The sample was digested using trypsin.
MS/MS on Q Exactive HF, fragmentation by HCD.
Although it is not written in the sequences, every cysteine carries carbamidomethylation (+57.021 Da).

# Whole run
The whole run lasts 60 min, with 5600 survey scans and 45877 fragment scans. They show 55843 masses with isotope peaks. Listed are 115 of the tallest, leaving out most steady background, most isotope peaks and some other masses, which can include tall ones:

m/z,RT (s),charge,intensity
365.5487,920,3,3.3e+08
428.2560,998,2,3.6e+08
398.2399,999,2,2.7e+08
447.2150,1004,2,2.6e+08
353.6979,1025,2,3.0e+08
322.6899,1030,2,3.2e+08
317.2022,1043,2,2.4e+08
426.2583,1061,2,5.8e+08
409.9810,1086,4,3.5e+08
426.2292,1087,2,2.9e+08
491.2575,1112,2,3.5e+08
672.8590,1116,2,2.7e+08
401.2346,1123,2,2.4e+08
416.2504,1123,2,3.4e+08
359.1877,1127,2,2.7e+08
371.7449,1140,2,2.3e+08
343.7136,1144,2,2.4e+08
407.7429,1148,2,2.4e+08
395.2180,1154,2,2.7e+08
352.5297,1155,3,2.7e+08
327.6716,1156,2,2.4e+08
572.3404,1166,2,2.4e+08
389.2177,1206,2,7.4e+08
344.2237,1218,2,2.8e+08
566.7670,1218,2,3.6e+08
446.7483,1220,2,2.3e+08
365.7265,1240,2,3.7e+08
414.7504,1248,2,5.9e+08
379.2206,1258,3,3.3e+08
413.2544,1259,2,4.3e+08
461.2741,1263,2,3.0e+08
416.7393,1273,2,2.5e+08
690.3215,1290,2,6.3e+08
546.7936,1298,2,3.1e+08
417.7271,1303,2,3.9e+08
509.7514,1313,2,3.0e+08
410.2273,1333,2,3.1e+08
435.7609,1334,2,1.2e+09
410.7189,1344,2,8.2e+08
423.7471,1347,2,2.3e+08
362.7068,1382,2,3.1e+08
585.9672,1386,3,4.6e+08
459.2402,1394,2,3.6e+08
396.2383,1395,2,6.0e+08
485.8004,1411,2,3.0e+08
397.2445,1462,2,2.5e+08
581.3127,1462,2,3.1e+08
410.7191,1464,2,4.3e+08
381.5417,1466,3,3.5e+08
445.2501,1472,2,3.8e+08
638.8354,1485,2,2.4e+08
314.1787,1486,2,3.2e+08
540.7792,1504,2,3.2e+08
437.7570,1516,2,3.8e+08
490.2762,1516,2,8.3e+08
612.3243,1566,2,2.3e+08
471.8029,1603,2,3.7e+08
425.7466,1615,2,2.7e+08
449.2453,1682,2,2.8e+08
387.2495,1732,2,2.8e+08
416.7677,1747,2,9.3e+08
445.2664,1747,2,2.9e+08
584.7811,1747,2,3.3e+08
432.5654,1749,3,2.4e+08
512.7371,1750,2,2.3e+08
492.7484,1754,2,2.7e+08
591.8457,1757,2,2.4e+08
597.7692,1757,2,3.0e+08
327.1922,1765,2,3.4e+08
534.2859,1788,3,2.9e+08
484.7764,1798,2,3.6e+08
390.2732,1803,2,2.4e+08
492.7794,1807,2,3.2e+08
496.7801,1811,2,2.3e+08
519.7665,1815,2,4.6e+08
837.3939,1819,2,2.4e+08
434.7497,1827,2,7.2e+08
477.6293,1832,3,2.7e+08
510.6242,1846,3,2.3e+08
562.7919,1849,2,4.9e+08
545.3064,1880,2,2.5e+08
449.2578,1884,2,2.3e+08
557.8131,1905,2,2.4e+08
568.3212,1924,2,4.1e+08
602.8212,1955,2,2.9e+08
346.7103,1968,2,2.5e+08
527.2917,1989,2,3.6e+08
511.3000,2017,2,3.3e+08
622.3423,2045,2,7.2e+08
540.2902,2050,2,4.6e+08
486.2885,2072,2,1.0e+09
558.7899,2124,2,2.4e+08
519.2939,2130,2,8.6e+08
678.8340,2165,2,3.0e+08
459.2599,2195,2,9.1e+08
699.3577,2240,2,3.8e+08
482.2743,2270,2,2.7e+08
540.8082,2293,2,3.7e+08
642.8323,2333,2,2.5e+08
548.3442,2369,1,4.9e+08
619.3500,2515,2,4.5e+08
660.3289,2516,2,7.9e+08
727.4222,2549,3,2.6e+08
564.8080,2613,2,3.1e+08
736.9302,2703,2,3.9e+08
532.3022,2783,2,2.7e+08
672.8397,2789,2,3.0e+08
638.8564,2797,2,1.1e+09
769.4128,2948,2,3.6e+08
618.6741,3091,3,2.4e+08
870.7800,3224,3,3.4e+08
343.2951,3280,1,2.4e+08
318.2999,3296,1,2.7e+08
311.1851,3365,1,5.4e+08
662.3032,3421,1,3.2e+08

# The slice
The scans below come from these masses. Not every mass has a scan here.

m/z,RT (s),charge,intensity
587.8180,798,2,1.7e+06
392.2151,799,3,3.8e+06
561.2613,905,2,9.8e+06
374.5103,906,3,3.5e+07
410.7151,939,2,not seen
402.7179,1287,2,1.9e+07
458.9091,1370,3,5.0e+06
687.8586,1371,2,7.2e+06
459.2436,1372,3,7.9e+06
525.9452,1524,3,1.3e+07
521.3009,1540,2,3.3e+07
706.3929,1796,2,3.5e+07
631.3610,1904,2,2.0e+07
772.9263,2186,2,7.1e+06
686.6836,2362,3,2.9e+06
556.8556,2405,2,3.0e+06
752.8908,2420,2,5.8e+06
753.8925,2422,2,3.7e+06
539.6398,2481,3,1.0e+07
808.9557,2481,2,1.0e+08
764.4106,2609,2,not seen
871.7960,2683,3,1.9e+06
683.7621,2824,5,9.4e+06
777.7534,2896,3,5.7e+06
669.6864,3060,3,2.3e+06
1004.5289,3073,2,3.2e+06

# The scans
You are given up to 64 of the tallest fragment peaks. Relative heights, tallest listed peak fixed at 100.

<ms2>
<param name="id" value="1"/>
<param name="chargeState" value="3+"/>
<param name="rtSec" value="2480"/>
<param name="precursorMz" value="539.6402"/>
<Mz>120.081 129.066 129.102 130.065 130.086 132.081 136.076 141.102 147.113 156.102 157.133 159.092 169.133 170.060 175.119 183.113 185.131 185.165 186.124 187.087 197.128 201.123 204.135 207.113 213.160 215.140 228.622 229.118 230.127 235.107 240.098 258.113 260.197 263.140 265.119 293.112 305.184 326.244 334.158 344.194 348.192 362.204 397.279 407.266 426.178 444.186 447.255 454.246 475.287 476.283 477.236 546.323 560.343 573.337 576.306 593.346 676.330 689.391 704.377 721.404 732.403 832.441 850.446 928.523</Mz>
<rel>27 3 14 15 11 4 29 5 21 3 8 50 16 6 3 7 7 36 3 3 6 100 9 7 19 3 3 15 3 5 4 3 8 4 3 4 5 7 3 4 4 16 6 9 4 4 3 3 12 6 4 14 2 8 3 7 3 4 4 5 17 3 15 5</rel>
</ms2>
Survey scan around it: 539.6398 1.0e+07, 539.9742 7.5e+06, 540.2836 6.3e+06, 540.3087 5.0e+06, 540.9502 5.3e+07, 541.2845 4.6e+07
Explained peaks: 129.102 y1-H2O, 130.086 y1-NH3, 136.076 immonium Y, 147.113 y1, 159.092 immonium W, 169.133 internal PV-CO, 185.165 a2, 186.124 y2-H2O, 197.128 internal PV, 204.135 y2, 207.113 internal AY-CO, 213.160 b2, 235.107 internal AY, 265.119 internal YE-CO, 293.112 internal YE, 305.184 y3, 326.244 b3, 344.194 y4-H2O, 348.192 internal LAY, 362.204 y4, 397.279 b4, 454.246 internal PVWA, 475.287 y5, 477.236 internal LAYE, 546.323 y6, 560.343 b5, 689.391 b6, 732.403 y7, 928.523 y9
Top hit: VILAYEPVWAIGTGK [secure, 99%]

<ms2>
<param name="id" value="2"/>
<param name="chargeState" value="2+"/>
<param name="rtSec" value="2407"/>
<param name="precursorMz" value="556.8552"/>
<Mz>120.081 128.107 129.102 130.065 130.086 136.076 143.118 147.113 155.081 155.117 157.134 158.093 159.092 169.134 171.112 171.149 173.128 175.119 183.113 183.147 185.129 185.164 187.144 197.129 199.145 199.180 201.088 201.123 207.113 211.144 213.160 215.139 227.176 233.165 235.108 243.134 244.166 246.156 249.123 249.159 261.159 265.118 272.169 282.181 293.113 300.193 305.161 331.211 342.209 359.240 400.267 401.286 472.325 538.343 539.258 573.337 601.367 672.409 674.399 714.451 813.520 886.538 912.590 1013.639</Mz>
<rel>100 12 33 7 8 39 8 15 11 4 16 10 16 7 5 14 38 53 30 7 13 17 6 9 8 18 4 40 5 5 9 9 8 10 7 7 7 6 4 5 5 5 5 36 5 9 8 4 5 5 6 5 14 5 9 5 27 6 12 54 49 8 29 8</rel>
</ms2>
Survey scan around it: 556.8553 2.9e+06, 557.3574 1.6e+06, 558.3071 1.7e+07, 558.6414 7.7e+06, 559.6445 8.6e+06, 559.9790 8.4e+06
Explained peaks: 157.134 internal LA-CO, 158.093 y1-NH3, 171.149 internal VV-CO, 173.128 a2, 175.119 y1, 183.113 b2-H2O, 185.129 internal LA, 185.164 internal VI-CO, 199.145 internal VV, 199.180 internal LL-CO, 201.123 b2, 213.160 internal VI, 215.139 internal IE-CO, 227.176 internal LL, 243.134 internal IE, 246.156 y2, 282.181 b3-H2O, 300.193 b3, 359.240 y3, 472.325 y4, 601.367 y5, 714.451 y6, 813.520 y7, 912.590 y8, 1013.639 y9
Top hit: VTVVIELLAR [secure, 99%]

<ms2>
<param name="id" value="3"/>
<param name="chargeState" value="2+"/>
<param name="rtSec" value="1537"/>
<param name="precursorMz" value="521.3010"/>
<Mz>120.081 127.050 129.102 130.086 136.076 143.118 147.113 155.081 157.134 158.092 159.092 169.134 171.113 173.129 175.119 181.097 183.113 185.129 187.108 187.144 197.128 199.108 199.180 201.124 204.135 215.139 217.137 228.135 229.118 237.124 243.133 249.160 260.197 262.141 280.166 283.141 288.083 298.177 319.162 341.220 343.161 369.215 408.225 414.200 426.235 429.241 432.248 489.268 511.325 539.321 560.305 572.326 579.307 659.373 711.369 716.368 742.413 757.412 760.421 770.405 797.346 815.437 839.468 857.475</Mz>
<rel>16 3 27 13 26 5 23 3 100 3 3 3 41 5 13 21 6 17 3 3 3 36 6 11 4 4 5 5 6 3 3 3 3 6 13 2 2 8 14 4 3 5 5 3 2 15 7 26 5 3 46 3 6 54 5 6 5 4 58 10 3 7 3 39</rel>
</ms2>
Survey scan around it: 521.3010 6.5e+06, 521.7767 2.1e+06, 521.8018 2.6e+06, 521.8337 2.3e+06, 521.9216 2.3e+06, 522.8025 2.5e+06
Explained peaks: 129.102 y1-H2O, 130.086 y1-NH3, 143.118 internal VA-CO, 147.113 y1, 157.134 a2, 171.113 internal VA, 173.129 internal TV-CO, 181.097 internal PT-H2O, 183.113 internal TV-H2O, 185.129 b2, 199.108 internal PT, 201.124 internal TV, 228.135 internal VAG, 262.141 y2, 280.166 internal PTV-H2O, 298.177 internal PTV, 319.162 y3, 341.220 internal VAGL, 343.161 internal GLGD, 369.215 internal PTVA, 426.235 internal PTVAG, 429.241 y9++, 432.248 y4, 489.268 y5, 539.321 internal PTVAGL, 560.305 y6, 659.373 y7, 742.413 y8-H2O, 760.421 y8, 839.468 y9-H2O, 857.475 y9
Top hit: AIPTVAGLGDK [secure, 99%]

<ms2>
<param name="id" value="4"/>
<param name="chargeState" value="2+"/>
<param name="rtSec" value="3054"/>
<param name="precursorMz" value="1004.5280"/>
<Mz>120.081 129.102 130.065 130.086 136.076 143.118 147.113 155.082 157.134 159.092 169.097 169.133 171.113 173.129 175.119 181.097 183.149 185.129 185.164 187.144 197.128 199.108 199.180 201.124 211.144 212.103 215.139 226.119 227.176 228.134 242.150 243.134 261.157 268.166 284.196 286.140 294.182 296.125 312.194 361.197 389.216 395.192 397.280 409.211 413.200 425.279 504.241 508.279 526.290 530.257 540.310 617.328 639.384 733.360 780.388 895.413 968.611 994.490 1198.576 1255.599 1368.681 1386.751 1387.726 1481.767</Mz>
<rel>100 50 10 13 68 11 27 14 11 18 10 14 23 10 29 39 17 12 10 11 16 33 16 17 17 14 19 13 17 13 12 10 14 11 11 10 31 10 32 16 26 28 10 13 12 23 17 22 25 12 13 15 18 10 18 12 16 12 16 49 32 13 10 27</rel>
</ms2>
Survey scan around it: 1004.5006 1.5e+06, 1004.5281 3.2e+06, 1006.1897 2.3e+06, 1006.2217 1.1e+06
Explained peaks: 120.081 immonium F, 129.102 y1-H2O, 130.086 y1-NH3, 136.076 immonium Y, 143.118 internal IG-CO, 147.113 y1, 171.113 internal IG, 181.097 internal PT-H2O, 187.144 internal TI-CO, 197.128 internal TI-H2O, 199.108 internal PT, 199.180 internal II-CO, 201.124 y2-NH3, 215.139 internal TI, 227.176 internal II, 228.134 internal IGG, 284.196 internal IIG, 286.140 internal LDG, 294.182 internal PTI-H2O, 312.194 internal PTI, 389.216 y4, 395.192 b4-H2O, 397.280 internal IIIG, 413.200 b4, 425.279 internal PTII, 504.241 y5, 508.279 b5-H2O, 526.290 b5, 617.328 y6, 639.384 b6, 780.388 y7, 895.413 y8, 994.490 y9, 1198.576 y11, 1255.599 y12, 1368.681 y13, 1481.767 y14
Top hit: VDPTIIIGGFVDYLDGNAK picked at isotope +1 [secure, 99%]

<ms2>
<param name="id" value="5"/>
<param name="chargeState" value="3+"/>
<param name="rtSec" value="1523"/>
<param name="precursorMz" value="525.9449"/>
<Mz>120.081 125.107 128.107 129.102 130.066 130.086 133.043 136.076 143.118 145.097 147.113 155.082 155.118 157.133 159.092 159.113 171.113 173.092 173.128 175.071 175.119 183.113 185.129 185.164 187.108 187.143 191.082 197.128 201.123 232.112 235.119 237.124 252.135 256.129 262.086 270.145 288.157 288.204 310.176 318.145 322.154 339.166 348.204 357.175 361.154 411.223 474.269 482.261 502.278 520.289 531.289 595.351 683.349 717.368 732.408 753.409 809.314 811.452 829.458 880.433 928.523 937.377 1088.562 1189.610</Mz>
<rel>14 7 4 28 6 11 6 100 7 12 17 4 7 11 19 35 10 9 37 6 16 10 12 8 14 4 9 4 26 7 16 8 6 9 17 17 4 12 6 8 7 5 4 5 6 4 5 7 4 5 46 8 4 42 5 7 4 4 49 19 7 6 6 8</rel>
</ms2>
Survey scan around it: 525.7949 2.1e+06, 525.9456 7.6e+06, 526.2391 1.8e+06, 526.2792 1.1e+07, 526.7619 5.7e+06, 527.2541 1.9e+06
Explained peaks: 129.102 y1-H2O, 130.086 y1-NH3, 133.043 immonium C(cam), 136.076 immonium Y, 147.113 y1, 173.128 a2, 183.113 b2-H2O, 201.123 b2, 270.145 b3-H2O, 288.157 b3, 310.176 y2, 348.204 internal PHL, 361.154 internal VTC, 411.223 y3, 482.261 y4, 520.289 internal PHLAT, 595.351 y5, 683.349 internal PHLATY, 732.408 y6, 811.452 y7-H2O, 829.458 y7, 928.523 y8, 1088.562 y9, 1189.610 y10
Top hit: LSSVTCVPHLATYK [secure, 99%]
Probably co-isolated: ATYWGGEIR, charge 2, m/z 526.76; its peaks: 173.092 b2, 175.119 y1, 288.204 y2, 474.269 y4, 531.289 y5, 717.368 y6, 880.433 y7

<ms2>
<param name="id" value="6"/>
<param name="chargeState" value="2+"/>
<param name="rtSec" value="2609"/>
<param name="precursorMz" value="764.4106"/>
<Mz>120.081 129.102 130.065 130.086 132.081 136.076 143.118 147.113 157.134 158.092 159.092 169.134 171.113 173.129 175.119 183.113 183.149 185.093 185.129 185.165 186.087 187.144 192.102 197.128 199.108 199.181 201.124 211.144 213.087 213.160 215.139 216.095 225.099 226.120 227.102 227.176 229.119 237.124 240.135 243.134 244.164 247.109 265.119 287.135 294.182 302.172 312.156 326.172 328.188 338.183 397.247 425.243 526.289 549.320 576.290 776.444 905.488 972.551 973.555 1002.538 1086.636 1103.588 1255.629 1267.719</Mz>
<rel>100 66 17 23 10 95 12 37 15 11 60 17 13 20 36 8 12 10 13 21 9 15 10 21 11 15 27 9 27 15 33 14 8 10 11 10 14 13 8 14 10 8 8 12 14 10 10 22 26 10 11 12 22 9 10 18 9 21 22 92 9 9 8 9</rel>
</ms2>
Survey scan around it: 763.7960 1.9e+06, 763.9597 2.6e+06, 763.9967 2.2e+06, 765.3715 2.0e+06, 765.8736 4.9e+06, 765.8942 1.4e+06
Explained peaks: 120.081 immonium F, 158.092 y1-NH3, 175.119 y1, 197.128 a2, 302.172 internal SLT, 312.156 b3, 397.247 a4, 425.243 b4, 526.289 b5, 549.320 y4, 776.444 y7, 905.488 y8, 1002.538 y9, 1103.588 y10
Top hit: [Gln->pyro-Glu]-QLSLTPEGAVFLNR [secure, 99%]

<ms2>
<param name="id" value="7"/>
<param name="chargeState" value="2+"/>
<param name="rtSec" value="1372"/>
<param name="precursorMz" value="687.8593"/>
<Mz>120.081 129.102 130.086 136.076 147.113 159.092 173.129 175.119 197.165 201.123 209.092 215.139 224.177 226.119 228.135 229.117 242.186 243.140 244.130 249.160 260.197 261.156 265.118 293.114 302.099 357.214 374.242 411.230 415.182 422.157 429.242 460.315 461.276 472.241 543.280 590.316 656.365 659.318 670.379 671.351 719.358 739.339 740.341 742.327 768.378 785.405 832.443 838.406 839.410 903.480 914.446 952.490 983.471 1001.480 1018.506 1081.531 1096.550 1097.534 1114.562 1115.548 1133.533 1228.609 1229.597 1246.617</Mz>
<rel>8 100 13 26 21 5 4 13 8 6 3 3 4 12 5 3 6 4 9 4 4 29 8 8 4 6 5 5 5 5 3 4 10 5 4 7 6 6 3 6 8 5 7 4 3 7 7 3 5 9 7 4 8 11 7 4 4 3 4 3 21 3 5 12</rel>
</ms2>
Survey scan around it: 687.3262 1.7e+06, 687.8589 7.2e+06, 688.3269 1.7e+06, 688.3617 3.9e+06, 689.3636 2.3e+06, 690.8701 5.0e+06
Explained peaks: 129.102 y1-H2O, 130.086 y1-NH3, 147.113 y1, 173.129 internal SI-CO, 201.123 internal SI, 224.177 b2-H2O, 228.135 internal IN, 229.117 internal LD, 242.186 b2, 244.130 y2-NH3, 261.156 y2, 302.099 internal DDA, 357.214 b3, 374.242 y3, 415.182 internal LDDA, 461.276 y4, 472.241 b4, 543.280 b5, 590.316 y5, 656.365 b6, 719.358 y6, 768.378 b7-NH3, 785.405 b7, 832.443 y7, 903.480 y8, 914.446 b8, 983.471 b9-H2O, 1001.480 b9, 1018.506 y9, 1096.550 b10-H2O, 1097.534 b10-NH3, 1114.562 b10, 1133.533 y10, 1228.609 b11, 1229.597 y11-NH3, 1246.617 y11
Top hit: KLDDALEESINK [secure, 99%]

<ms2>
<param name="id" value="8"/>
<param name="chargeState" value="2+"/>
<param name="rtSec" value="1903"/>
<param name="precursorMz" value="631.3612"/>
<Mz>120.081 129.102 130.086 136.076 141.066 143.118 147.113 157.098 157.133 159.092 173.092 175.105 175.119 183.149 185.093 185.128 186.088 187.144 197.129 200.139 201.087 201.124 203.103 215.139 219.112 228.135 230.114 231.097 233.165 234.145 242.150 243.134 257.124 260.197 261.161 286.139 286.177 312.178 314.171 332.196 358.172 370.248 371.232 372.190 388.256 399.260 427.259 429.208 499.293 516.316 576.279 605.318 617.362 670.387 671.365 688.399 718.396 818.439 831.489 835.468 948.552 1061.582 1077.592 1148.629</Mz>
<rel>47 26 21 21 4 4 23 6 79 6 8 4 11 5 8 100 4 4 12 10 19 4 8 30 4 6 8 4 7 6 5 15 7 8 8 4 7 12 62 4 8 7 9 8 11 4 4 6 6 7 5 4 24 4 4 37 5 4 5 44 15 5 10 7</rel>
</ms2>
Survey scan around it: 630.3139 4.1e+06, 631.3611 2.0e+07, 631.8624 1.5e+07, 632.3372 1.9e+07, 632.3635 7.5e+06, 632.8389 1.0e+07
Explained peaks: 120.081 immonium F, 129.102 y1-H2O, 130.086 y1-NH3, 147.113 y1, 157.133 a2, 173.092 internal AT, 185.128 b2, 201.087 internal AE, 215.139 internal EL-CO, 219.112 internal FA, 230.114 internal TQ, 233.165 internal LF-CO, 242.150 internal QL, 243.134 internal EL, 257.124 internal QQ, 260.197 y2, 261.161 internal LF, 286.177 a3, 314.171 b3, 332.196 internal LFA, 358.172 internal TQQ, 371.232 y3-NH3, 388.256 y3, 399.260 a4, 427.259 b4, 429.208 internal ATQQ, 499.293 y4-NH3, 516.316 y4, 617.362 y5, 670.387 y6-H2O, 688.399 y6, 818.439 y7-NH3, 835.468 y7, 948.552 y8, 1077.592 y9, 1148.629 y10
Top hit: LAELFATQQLK [secure, 99%]

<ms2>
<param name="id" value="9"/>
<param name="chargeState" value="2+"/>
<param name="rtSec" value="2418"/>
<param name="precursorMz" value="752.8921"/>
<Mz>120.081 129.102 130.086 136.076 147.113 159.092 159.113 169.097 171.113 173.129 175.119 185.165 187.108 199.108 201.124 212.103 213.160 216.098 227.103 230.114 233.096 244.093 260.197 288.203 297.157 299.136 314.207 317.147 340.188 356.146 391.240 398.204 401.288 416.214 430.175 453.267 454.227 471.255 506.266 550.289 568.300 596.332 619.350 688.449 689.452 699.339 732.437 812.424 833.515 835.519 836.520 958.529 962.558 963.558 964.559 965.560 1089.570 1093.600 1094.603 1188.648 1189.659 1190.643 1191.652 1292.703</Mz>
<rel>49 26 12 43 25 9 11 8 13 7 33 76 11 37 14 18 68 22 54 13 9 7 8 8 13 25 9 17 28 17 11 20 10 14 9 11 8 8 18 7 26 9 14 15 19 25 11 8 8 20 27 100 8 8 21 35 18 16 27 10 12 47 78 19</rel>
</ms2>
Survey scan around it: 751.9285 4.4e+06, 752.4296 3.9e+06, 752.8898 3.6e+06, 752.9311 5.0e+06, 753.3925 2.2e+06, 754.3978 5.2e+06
Explained peaks: 129.102 y1-H2O, 130.086 y1-NH3, 147.113 y1, 159.113 a2, 169.097 b2-H2O, 187.108 b2, 260.197 y2, 297.157 b3-H2O, 299.136 internal SQT-H2O, 317.147 internal SQT, 340.188 internal PEI, 391.240 y3, 398.204 b4-H2O, 416.214 b4, 471.255 y8-NH3++, 506.266 y4, 568.300 internal PEIID, 619.350 y5, 699.339 internal PEIIDM, 732.437 y6, 958.529 y8, 1089.570 y9
Top hit: VSQTMPEIIDMIK [secure, 99%]

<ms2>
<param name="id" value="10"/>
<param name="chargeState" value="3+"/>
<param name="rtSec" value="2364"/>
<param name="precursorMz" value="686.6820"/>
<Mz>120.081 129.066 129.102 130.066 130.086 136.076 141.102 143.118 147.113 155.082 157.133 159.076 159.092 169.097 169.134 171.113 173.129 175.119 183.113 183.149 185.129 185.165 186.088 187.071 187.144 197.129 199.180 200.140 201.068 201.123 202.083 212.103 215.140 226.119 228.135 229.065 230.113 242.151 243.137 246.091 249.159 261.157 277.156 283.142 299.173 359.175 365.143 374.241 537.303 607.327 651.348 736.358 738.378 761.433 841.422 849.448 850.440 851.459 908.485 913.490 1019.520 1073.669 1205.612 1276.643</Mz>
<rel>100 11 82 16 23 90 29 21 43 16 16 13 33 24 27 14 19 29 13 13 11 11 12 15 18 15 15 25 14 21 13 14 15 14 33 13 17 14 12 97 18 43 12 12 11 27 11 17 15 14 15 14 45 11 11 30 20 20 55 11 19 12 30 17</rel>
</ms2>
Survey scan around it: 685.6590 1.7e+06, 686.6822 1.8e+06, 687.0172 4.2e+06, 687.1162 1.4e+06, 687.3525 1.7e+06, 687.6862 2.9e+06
Explained peaks: 129.102 y1-H2O, 130.086 y1-NH3, 136.076 immonium Y, 147.113 y1, 228.135 internal VGA, 229.065 b2-NH3, 246.091 b2, 261.157 y2, 299.173 internal QGL, 359.175 b3, 365.143 internal SNY, 374.241 y3, 537.303 y4, 651.348 y5, 738.378 y6, 850.440 y16++, 851.459 y7, 908.485 y8, 1019.520 y9-NH3
Top hit: MNIYTVGAATQGLSNYLNK [secure, 99%]

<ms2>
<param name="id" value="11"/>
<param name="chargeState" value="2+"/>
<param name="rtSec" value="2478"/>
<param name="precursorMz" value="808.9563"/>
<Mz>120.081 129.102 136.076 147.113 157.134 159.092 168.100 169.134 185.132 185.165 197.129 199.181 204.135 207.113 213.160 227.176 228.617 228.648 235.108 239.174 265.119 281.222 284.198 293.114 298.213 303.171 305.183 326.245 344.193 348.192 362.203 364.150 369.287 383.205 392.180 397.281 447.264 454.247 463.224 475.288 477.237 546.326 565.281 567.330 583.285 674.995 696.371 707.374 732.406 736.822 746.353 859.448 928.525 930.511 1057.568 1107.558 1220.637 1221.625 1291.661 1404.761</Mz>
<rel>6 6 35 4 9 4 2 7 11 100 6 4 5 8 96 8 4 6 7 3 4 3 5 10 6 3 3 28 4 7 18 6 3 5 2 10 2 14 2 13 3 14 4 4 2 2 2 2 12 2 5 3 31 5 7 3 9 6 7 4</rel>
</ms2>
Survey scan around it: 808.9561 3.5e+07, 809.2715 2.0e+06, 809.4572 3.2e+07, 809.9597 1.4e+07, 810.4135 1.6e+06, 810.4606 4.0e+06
The same neutral mass as scan 1, at another charge and at about the same time. Shared peaks include that scan's y1, y2, y3, y4, y5, y6, y7 and y9.
Explained peaks: 129.102 y1-H2O, 136.076 immonium Y, 147.113 y1, 159.092 immonium W, 169.134 internal PV-CO, 185.165 a2, 197.129 internal PV, 199.181 internal IL-CO, 204.135 y2, 207.113 internal AY-CO, 213.160 b2, 227.176 internal IL, 235.108 internal AY, 265.119 internal YE-CO, 293.114 internal YE, 298.213 internal ILA, 305.183 y3, 326.245 b3, 344.193 y4-H2O, 348.192 internal LAY, 362.203 y4, 364.150 internal AYE, 369.287 a4, 383.205 internal PVW, 397.281 b4, 454.247 internal PVWA, 475.288 y5, 477.237 internal LAYE, 546.326 y6, 567.330 internal PVWAI, 732.406 y7, 928.525 y9, 1057.568 y10, 1220.637 y11, 1291.661 y12, 1404.761 y13
Top hit: VILAYEPVWAIGTGK [secure, 99%]

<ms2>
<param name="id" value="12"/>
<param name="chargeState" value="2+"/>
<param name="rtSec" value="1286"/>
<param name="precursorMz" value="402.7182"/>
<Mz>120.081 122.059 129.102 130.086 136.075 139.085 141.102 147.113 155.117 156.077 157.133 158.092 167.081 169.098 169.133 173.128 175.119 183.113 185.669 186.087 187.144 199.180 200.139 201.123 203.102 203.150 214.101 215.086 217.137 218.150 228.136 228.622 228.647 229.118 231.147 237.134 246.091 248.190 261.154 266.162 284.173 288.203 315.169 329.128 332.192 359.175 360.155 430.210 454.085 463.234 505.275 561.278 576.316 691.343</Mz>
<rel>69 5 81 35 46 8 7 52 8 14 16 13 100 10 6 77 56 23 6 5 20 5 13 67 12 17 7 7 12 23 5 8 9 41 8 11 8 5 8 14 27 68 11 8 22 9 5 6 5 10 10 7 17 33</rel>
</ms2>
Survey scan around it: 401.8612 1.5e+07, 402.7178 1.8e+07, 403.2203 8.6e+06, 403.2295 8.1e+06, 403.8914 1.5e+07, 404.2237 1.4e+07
Explained peaks: 129.102 y1-H2O, 130.086 y1-NH3, 147.113 y1, 200.139 y2-H2O, 201.123 a2, 218.150 y2, 229.118 b2, 315.169 y3-NH3, 332.192 y3, 359.175 internal LMN, 430.210 internal LMNA, 463.234 y4, 576.316 y5, 691.343 y6
Top hit: IDLMNAK [secure, 99%]

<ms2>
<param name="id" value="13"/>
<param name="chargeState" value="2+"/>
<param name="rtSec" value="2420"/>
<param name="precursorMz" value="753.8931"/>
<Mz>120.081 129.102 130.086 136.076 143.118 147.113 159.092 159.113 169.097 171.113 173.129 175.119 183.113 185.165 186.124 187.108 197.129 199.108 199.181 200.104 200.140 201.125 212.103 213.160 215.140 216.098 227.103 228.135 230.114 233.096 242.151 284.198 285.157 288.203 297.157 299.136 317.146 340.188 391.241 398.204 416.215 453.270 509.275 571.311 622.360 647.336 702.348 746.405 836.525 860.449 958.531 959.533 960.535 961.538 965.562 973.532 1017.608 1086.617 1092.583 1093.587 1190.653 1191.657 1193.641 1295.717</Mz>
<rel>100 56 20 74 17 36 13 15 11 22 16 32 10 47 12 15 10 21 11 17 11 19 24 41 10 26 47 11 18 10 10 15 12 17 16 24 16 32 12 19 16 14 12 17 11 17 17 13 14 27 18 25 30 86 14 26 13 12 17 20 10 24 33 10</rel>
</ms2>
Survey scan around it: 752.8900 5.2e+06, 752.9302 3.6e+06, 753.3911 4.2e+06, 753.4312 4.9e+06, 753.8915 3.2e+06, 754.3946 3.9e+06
Explained peaks: 129.102 y1-H2O, 130.086 y1-NH3, 147.113 y1, 159.113 a2, 169.097 b2-H2O, 187.108 b2, 297.157 b3-H2O, 391.241 y3, 398.204 b4-H2O, 416.215 b4, 958.531 y8, 959.533 y8 iso1, 960.535 y8 iso2
Top hit: VSQTMPEIIDMIK picked at isotope +2 [favoured, 80%]

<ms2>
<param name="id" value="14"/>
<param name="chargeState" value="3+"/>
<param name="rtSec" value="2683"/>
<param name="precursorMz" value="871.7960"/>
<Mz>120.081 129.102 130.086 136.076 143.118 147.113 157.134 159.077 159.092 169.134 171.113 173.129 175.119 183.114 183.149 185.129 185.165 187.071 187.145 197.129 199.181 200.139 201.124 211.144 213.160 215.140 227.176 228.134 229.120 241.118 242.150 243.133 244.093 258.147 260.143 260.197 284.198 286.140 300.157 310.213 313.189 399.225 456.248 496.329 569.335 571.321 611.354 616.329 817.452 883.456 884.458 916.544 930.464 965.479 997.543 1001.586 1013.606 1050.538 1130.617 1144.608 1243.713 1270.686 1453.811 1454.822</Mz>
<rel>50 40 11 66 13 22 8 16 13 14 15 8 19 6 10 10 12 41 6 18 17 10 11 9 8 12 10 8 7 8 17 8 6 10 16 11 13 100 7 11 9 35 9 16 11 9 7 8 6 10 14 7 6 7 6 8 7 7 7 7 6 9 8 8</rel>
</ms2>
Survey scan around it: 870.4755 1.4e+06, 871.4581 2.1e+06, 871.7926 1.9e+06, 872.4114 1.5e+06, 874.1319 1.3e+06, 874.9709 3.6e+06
Explained peaks: 129.102 y1-H2O, 130.086 y1-NH3, 136.076 immonium Y, 143.118 internal AV-CO, 147.113 y1, 157.134 internal IA-CO, 159.077 a2, 171.113 internal AV, 185.129 internal IA, 185.165 internal VI-CO, 187.071 b2, 199.181 internal II-CO, 213.160 internal VI, 215.140 internal EL-CO, 227.176 internal II, 242.150 internal GIA, 243.133 internal EL, 244.093 internal NE, 258.147 a3, 260.197 y2, 284.198 internal AVI, 286.140 b3, 313.189 internal GIAA, 399.225 b4, 496.329 y4, 569.335 b6, 611.354 y5, 965.479 y17++, 1001.586 y8, 1050.538 y19++, 1130.617 y9, 1243.713 y10
Top hit: DAVIIGIAAADDNELEKYVDHVIK picked at isotope +2 [secure, 99%]

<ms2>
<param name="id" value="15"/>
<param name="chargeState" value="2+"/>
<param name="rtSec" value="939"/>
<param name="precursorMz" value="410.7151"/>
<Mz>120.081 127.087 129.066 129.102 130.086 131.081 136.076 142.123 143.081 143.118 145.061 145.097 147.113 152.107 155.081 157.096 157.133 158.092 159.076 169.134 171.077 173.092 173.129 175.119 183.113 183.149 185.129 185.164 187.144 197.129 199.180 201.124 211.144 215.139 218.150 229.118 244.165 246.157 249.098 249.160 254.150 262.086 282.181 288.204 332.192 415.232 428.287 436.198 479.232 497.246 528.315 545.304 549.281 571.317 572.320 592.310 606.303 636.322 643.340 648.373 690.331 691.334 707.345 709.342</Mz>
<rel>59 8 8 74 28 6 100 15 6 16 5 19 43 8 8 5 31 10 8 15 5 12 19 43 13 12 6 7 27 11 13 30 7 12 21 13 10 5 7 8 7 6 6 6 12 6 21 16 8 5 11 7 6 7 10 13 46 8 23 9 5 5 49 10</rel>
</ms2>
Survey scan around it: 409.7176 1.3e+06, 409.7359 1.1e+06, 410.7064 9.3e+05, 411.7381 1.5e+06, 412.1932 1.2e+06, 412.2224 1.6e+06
Relative to scan 12, this peptide measures about 15.99 Da heavier. Recurring here: that scan's b2, y1, y2 and y3. Shifted by that mass: that scan's y4 to 479.232, y5 to 592.310, y6 to 707.345.
Explained peaks: 129.102 y1-H2O, 130.086 y1-NH3, 147.113 y1, 201.124 a2, 218.150 y2, 229.118 b2, 332.192 y3, 415.232 y4-CH4SO, 479.232 y4, 528.315 y5-CH4SO, 592.310 y5, 643.340 y6-CH4SO, 707.345 y6
Top hit: IDLM[Oxidation]NAK [secure, 99%]

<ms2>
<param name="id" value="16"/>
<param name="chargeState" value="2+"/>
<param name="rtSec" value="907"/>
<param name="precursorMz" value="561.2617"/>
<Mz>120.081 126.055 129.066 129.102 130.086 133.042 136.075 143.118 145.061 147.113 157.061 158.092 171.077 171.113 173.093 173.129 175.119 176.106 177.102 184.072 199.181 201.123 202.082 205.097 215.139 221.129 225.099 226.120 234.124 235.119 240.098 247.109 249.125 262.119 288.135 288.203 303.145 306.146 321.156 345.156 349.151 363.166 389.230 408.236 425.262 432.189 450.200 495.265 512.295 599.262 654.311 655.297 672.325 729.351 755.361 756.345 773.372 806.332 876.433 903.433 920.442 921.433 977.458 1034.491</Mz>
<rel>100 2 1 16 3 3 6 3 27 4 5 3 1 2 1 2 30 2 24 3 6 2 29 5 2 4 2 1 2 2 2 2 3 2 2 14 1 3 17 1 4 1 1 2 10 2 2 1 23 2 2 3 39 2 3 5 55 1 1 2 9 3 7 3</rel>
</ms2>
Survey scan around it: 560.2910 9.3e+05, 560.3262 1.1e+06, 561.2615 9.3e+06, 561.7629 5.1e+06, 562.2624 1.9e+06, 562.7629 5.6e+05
Explained peaks: 120.081 immonium F, 133.042 immonium C(cam), 145.061 b2, 158.092 y1-NH3, 175.119 y1, 177.102 internal GF-CO, 184.072 b3-H2O, 202.082 b3, 205.097 internal GF, 221.129 internal FT-CO, 225.099 internal SH, 249.125 internal FT, 262.119 internal GGF, 288.135 internal GFT-H2O, 288.203 y2, 306.146 internal GFT, 321.156 a4, 349.151 b4, 363.166 internal GGFT, 408.236 y3-NH3, 425.262 y3, 432.189 b5-H2O, 450.200 b5, 495.265 y4-NH3, 512.295 y4, 654.311 y5-H2O, 655.297 y5-NH3, 672.325 y5, 755.361 y6-H2O, 756.345 y6-NH3, 773.372 y6, 920.442 y7, 977.458 y8, 1034.491 y9
Top hit: SGGFTCSHLR [secure, 99%]

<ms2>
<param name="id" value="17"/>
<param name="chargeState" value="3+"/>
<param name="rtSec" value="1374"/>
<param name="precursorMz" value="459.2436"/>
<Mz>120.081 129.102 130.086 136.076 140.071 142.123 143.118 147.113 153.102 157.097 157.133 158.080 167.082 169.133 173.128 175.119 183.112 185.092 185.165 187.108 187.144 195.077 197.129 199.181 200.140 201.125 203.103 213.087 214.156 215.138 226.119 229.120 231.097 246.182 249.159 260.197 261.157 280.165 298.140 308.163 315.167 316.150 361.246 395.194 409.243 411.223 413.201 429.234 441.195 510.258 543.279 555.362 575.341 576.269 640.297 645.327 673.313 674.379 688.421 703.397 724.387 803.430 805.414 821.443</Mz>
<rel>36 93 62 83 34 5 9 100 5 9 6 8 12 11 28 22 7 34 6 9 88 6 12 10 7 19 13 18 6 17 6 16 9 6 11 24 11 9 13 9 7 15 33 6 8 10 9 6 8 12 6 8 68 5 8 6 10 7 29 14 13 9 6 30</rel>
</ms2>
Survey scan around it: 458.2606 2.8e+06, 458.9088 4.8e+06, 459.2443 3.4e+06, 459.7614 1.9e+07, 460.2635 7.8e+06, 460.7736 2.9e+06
Explained peaks: 129.102 y1-H2O, 130.086 y1-NH3, 147.113 y1, 261.157 y2, 543.279 b5
Top hit: KLDDALEESINK picked at isotope +1 [uncertain, 45%]; alternatively SLNVENIESLEK picked at isotope +1 [outside chance, 15%]
The evidence is split between these peptides.

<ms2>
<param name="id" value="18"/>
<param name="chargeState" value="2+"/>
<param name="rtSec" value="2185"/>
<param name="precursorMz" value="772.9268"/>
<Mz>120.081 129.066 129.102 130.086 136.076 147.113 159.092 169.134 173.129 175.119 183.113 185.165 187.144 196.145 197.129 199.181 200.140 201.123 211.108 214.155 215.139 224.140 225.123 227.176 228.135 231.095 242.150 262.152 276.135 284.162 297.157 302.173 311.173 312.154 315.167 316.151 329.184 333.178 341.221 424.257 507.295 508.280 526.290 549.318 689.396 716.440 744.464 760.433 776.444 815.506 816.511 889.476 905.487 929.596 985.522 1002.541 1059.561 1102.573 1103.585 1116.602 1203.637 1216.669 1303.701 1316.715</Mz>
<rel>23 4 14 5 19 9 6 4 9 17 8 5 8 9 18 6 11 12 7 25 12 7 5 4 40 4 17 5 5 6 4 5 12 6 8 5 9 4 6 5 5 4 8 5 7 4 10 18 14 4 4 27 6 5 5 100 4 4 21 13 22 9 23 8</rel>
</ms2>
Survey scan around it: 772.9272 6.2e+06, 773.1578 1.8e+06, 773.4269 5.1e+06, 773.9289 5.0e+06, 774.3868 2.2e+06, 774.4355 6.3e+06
Against scan 6, this peptide measures about 17.03 Da heavier. Shared peaks include scan 6's y1, y4, y7, y8, y9 and y10. Moved by the same mass: that scan's b3 to 329.184.
Explained peaks: 120.081 immonium F, 129.066 internal GA, 173.129 internal LS-CO, 175.119 y1, 183.113 internal LS-H2O, 187.144 internal LT-CO, 197.129 internal LT-H2O, 200.140 internal LN-CO, 201.123 internal LS, 214.155 a2, 215.139 internal LT, 224.140 b2-H2O, 225.123 b2-NH3, 228.135 internal LN, 242.150 b2, 284.162 internal SLT-H2O, 302.173 internal SLT, 311.173 b3-H2O, 312.154 b3-NH3, 329.184 b3, 424.257 b4-H2O, 526.290 b5-NH3, 549.318 y4, 776.444 y7, 905.487 y8, 985.522 y9-NH3, 1002.541 y9, 1103.585 y10, 1216.669 y11, 1303.701 y12
Top hit: QLSLTPEGAVFLNR [secure, 99%]

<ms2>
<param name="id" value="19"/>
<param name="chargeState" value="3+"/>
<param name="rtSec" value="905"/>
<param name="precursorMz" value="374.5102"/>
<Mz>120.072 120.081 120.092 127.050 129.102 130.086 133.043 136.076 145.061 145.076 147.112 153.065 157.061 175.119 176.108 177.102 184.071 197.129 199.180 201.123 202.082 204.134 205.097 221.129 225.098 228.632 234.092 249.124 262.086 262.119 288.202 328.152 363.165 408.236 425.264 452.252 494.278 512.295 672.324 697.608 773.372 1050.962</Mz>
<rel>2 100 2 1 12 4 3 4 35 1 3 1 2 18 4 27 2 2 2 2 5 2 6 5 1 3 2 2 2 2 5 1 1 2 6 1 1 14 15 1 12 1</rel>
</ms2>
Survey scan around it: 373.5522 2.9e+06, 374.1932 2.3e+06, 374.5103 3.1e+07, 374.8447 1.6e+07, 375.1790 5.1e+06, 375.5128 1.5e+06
Same neutral mass as scan 16, at another charge and at about the same time. Shared peaks include scan 16's b2, b3, y1, y2, y3, y4, y5 and y6.
Explained peaks: 120.081 immonium F, 127.050 b2-H2O, 133.043 immonium C(cam), 145.061 b2, 175.119 y1, 177.102 internal GF-CO, 184.071 b3-H2O, 202.082 b3, 205.097 internal GF, 221.129 internal FT-CO, 225.098 internal SH, 234.092 internal TC-CO, 249.124 internal FT, 262.086 internal TC, 262.119 internal GGF, 288.202 y2, 328.152 y5-NH3++, 363.165 internal GGFT, 408.236 y3-NH3, 425.264 y3, 494.278 y4-H2O, 512.295 y4, 672.324 y5, 773.372 y6
Top hit: SGGFTCSHLR [secure, 99%]

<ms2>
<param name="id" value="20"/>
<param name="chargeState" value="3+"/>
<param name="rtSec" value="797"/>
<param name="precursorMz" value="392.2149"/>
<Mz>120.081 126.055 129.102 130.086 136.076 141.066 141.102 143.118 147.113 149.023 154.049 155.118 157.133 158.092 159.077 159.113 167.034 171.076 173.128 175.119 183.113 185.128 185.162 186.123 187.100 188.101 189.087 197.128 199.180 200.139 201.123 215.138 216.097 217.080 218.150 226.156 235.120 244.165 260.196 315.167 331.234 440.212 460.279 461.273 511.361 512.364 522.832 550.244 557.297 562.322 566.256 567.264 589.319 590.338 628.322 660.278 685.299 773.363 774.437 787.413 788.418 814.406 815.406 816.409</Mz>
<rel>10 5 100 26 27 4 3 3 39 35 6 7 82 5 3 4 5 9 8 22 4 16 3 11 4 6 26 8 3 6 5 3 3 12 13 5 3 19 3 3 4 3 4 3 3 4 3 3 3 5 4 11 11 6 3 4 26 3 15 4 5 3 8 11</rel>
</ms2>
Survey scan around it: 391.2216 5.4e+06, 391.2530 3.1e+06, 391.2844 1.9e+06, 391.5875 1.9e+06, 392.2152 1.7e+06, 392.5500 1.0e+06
Explained peaks: 129.102 y1-H2O, 130.086 y1-NH3, 147.113 y1, 157.133 a2, 185.128 b2, 200.139 y2-H2O, 201.123 y2-NH3, 218.150 y2, 244.165 a3, 315.167 internal EGK, 331.234 y3, 440.212 b5-H2O, 460.279 y4, 589.319 y5, 774.437 y7
Top hit: ALSEGKEELAK [secure, 99%]

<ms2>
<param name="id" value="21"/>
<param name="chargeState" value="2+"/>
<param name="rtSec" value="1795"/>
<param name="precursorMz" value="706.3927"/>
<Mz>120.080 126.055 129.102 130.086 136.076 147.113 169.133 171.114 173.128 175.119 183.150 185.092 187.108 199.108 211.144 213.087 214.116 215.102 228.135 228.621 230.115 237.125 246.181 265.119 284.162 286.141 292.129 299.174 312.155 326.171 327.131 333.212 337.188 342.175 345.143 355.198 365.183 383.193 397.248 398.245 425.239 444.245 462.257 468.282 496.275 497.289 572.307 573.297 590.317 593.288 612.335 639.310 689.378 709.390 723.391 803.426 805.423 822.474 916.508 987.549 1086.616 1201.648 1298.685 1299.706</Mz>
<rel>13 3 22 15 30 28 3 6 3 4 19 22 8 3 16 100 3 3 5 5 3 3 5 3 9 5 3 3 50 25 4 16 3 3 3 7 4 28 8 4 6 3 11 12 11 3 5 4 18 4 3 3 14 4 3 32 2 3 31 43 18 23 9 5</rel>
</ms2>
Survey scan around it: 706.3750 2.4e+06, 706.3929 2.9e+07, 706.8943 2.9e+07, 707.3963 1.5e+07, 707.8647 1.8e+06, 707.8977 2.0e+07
Explained peaks: 129.102 y1-H2O, 130.086 y1-NH3, 147.113 y1, 171.114 internal VA, 183.150 a2, 185.092 internal PD-CO, 187.108 internal SV, 211.144 b2, 213.087 internal PD, 215.102 internal DV, 228.135 internal LN, 246.181 y2, 286.141 internal DVA, 299.174 internal ALN, 312.155 internal PDV, 326.171 b3, 327.131 internal QES-H2O, 333.212 y3, 342.175 internal NVQ, 345.143 internal QES, 383.193 internal PDVA, 425.239 b4, 444.245 y4-H2O, 462.257 y4, 468.282 a5, 496.275 b5, 572.307 y5-H2O, 573.297 y5-NH3, 590.317 y5, 689.378 y6, 803.426 y7, 822.474 b8, 916.508 y8, 987.549 y9, 1086.616 y10, 1201.648 y11, 1298.685 y12
Top hit: IPDVALNVQESVK [secure, 99%]

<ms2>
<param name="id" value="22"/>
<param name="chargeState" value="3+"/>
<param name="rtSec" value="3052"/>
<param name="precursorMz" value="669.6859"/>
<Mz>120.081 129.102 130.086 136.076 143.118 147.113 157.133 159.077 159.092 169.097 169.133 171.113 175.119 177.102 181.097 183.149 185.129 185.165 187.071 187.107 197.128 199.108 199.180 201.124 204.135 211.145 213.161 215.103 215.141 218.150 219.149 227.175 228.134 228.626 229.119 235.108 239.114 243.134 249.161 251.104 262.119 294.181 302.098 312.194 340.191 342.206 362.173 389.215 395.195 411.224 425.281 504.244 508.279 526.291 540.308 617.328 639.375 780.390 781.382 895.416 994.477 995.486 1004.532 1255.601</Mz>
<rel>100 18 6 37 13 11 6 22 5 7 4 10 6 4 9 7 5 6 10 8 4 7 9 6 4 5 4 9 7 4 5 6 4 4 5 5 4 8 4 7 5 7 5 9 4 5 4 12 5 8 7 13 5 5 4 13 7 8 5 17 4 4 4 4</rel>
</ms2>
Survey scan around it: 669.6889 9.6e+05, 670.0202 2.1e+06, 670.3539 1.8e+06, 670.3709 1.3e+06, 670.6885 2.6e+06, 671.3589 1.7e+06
Explained peaks: 120.081 immonium F, 129.102 y1-H2O, 130.086 y1-NH3, 136.076 immonium Y, 143.118 internal IG-CO, 147.113 y1, 171.113 internal IG, 181.097 internal PT-H2O, 187.107 a2, 197.128 internal TI-H2O, 199.108 internal PT, 199.180 internal II-CO, 201.124 y2-NH3, 215.103 b2, 215.141 internal TI, 218.150 y2, 227.175 internal II, 228.134 internal IGG, 229.119 internal LD, 262.119 internal GGF, 294.181 internal PTI-H2O, 312.194 internal PTI, 362.173 internal FVD, 389.215 y4, 395.195 b4-H2O, 504.244 y5, 508.279 b5-H2O, 526.291 b5, 617.328 y6, 639.375 b6, 780.390 y7, 895.416 y8, 994.477 y9, 995.486 y9 iso1, 1255.601 y12
Top hit: VDPTIIIGGFVDYLDGNAK [secure, 99%]

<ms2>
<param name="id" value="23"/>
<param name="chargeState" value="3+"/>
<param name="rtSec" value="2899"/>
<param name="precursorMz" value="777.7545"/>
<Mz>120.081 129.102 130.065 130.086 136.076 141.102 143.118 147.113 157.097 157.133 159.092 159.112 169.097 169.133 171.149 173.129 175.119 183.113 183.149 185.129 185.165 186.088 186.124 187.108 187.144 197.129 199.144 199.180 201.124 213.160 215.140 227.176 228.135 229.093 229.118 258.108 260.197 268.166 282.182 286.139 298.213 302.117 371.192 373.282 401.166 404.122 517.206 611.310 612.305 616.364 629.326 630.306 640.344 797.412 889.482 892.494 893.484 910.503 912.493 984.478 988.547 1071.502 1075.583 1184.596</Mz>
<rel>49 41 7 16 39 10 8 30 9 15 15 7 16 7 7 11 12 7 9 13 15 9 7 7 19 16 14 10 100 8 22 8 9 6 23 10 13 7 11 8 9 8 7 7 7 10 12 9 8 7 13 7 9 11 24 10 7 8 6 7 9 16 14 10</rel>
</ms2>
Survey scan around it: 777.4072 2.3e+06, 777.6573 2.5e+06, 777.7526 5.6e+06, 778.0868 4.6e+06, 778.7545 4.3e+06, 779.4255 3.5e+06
Explained peaks: 129.102 y1-H2O, 130.086 y1-NH3, 147.113 y1, 187.144 y3++, 197.129 b2-H2O, 215.140 b2, 260.197 y2, 268.166 b3-H2O, 282.182 internal PAI, 298.213 internal AIL, 373.282 y3, 404.122 internal CNE, 517.206 internal ICNE, 611.310 b6-H2O, 612.305 b6-NH3, 616.364 y5, 629.326 b6, 797.412 b8, 889.482 y7, 892.494 b9-H2O, 893.484 b9-NH3, 910.503 b9, 988.547 y8, 1075.583 y9
Top hit: LTANTQPAILTMSVICNELLK picked at isotope +1 [secure, 99%]

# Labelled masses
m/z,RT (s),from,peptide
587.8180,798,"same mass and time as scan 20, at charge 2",ALSEGKEELAK
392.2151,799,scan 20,ALSEGKEELAK
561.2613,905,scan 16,SGGFTCSHLR
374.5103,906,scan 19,SGGFTCSHLR
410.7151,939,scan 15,IDLM[Oxidation]NAK
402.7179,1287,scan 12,IDLMNAK
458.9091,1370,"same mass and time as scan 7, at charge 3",KLDDALEESINK
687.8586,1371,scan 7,KLDDALEESINK
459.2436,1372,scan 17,KLDDALEESINK picked at isotope +1 (only a guess)
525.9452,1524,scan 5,LSSVTCVPHLATYK
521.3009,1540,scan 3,AIPTVAGLGDK
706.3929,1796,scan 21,IPDVALNVQESVK
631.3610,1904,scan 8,LAELFATQQLK
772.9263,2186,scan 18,QLSLTPEGAVFLNR
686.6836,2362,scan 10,MNIYTVGAATQGLSNYLNK
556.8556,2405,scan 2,VTVVIELLAR
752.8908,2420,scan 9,VSQTMPEIIDMIK
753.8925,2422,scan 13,VSQTMPEIIDMIK picked at isotope +2 (uncertain)
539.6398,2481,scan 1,VILAYEPVWAIGTGK
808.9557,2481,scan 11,VILAYEPVWAIGTGK
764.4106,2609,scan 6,[Gln->pyro-Glu]-QLSLTPEGAVFLNR
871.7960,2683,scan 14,DAVIIGIAAADDNELEKYVDHVIK picked at isotope +2
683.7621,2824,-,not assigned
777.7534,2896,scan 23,LTANTQPAILTMSVICNELLK picked at isotope +1
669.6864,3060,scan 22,VDPTIIIGGFVDYLDGNAK
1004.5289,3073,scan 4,VDPTIIIGGFVDYLDGNAK picked at isotope +1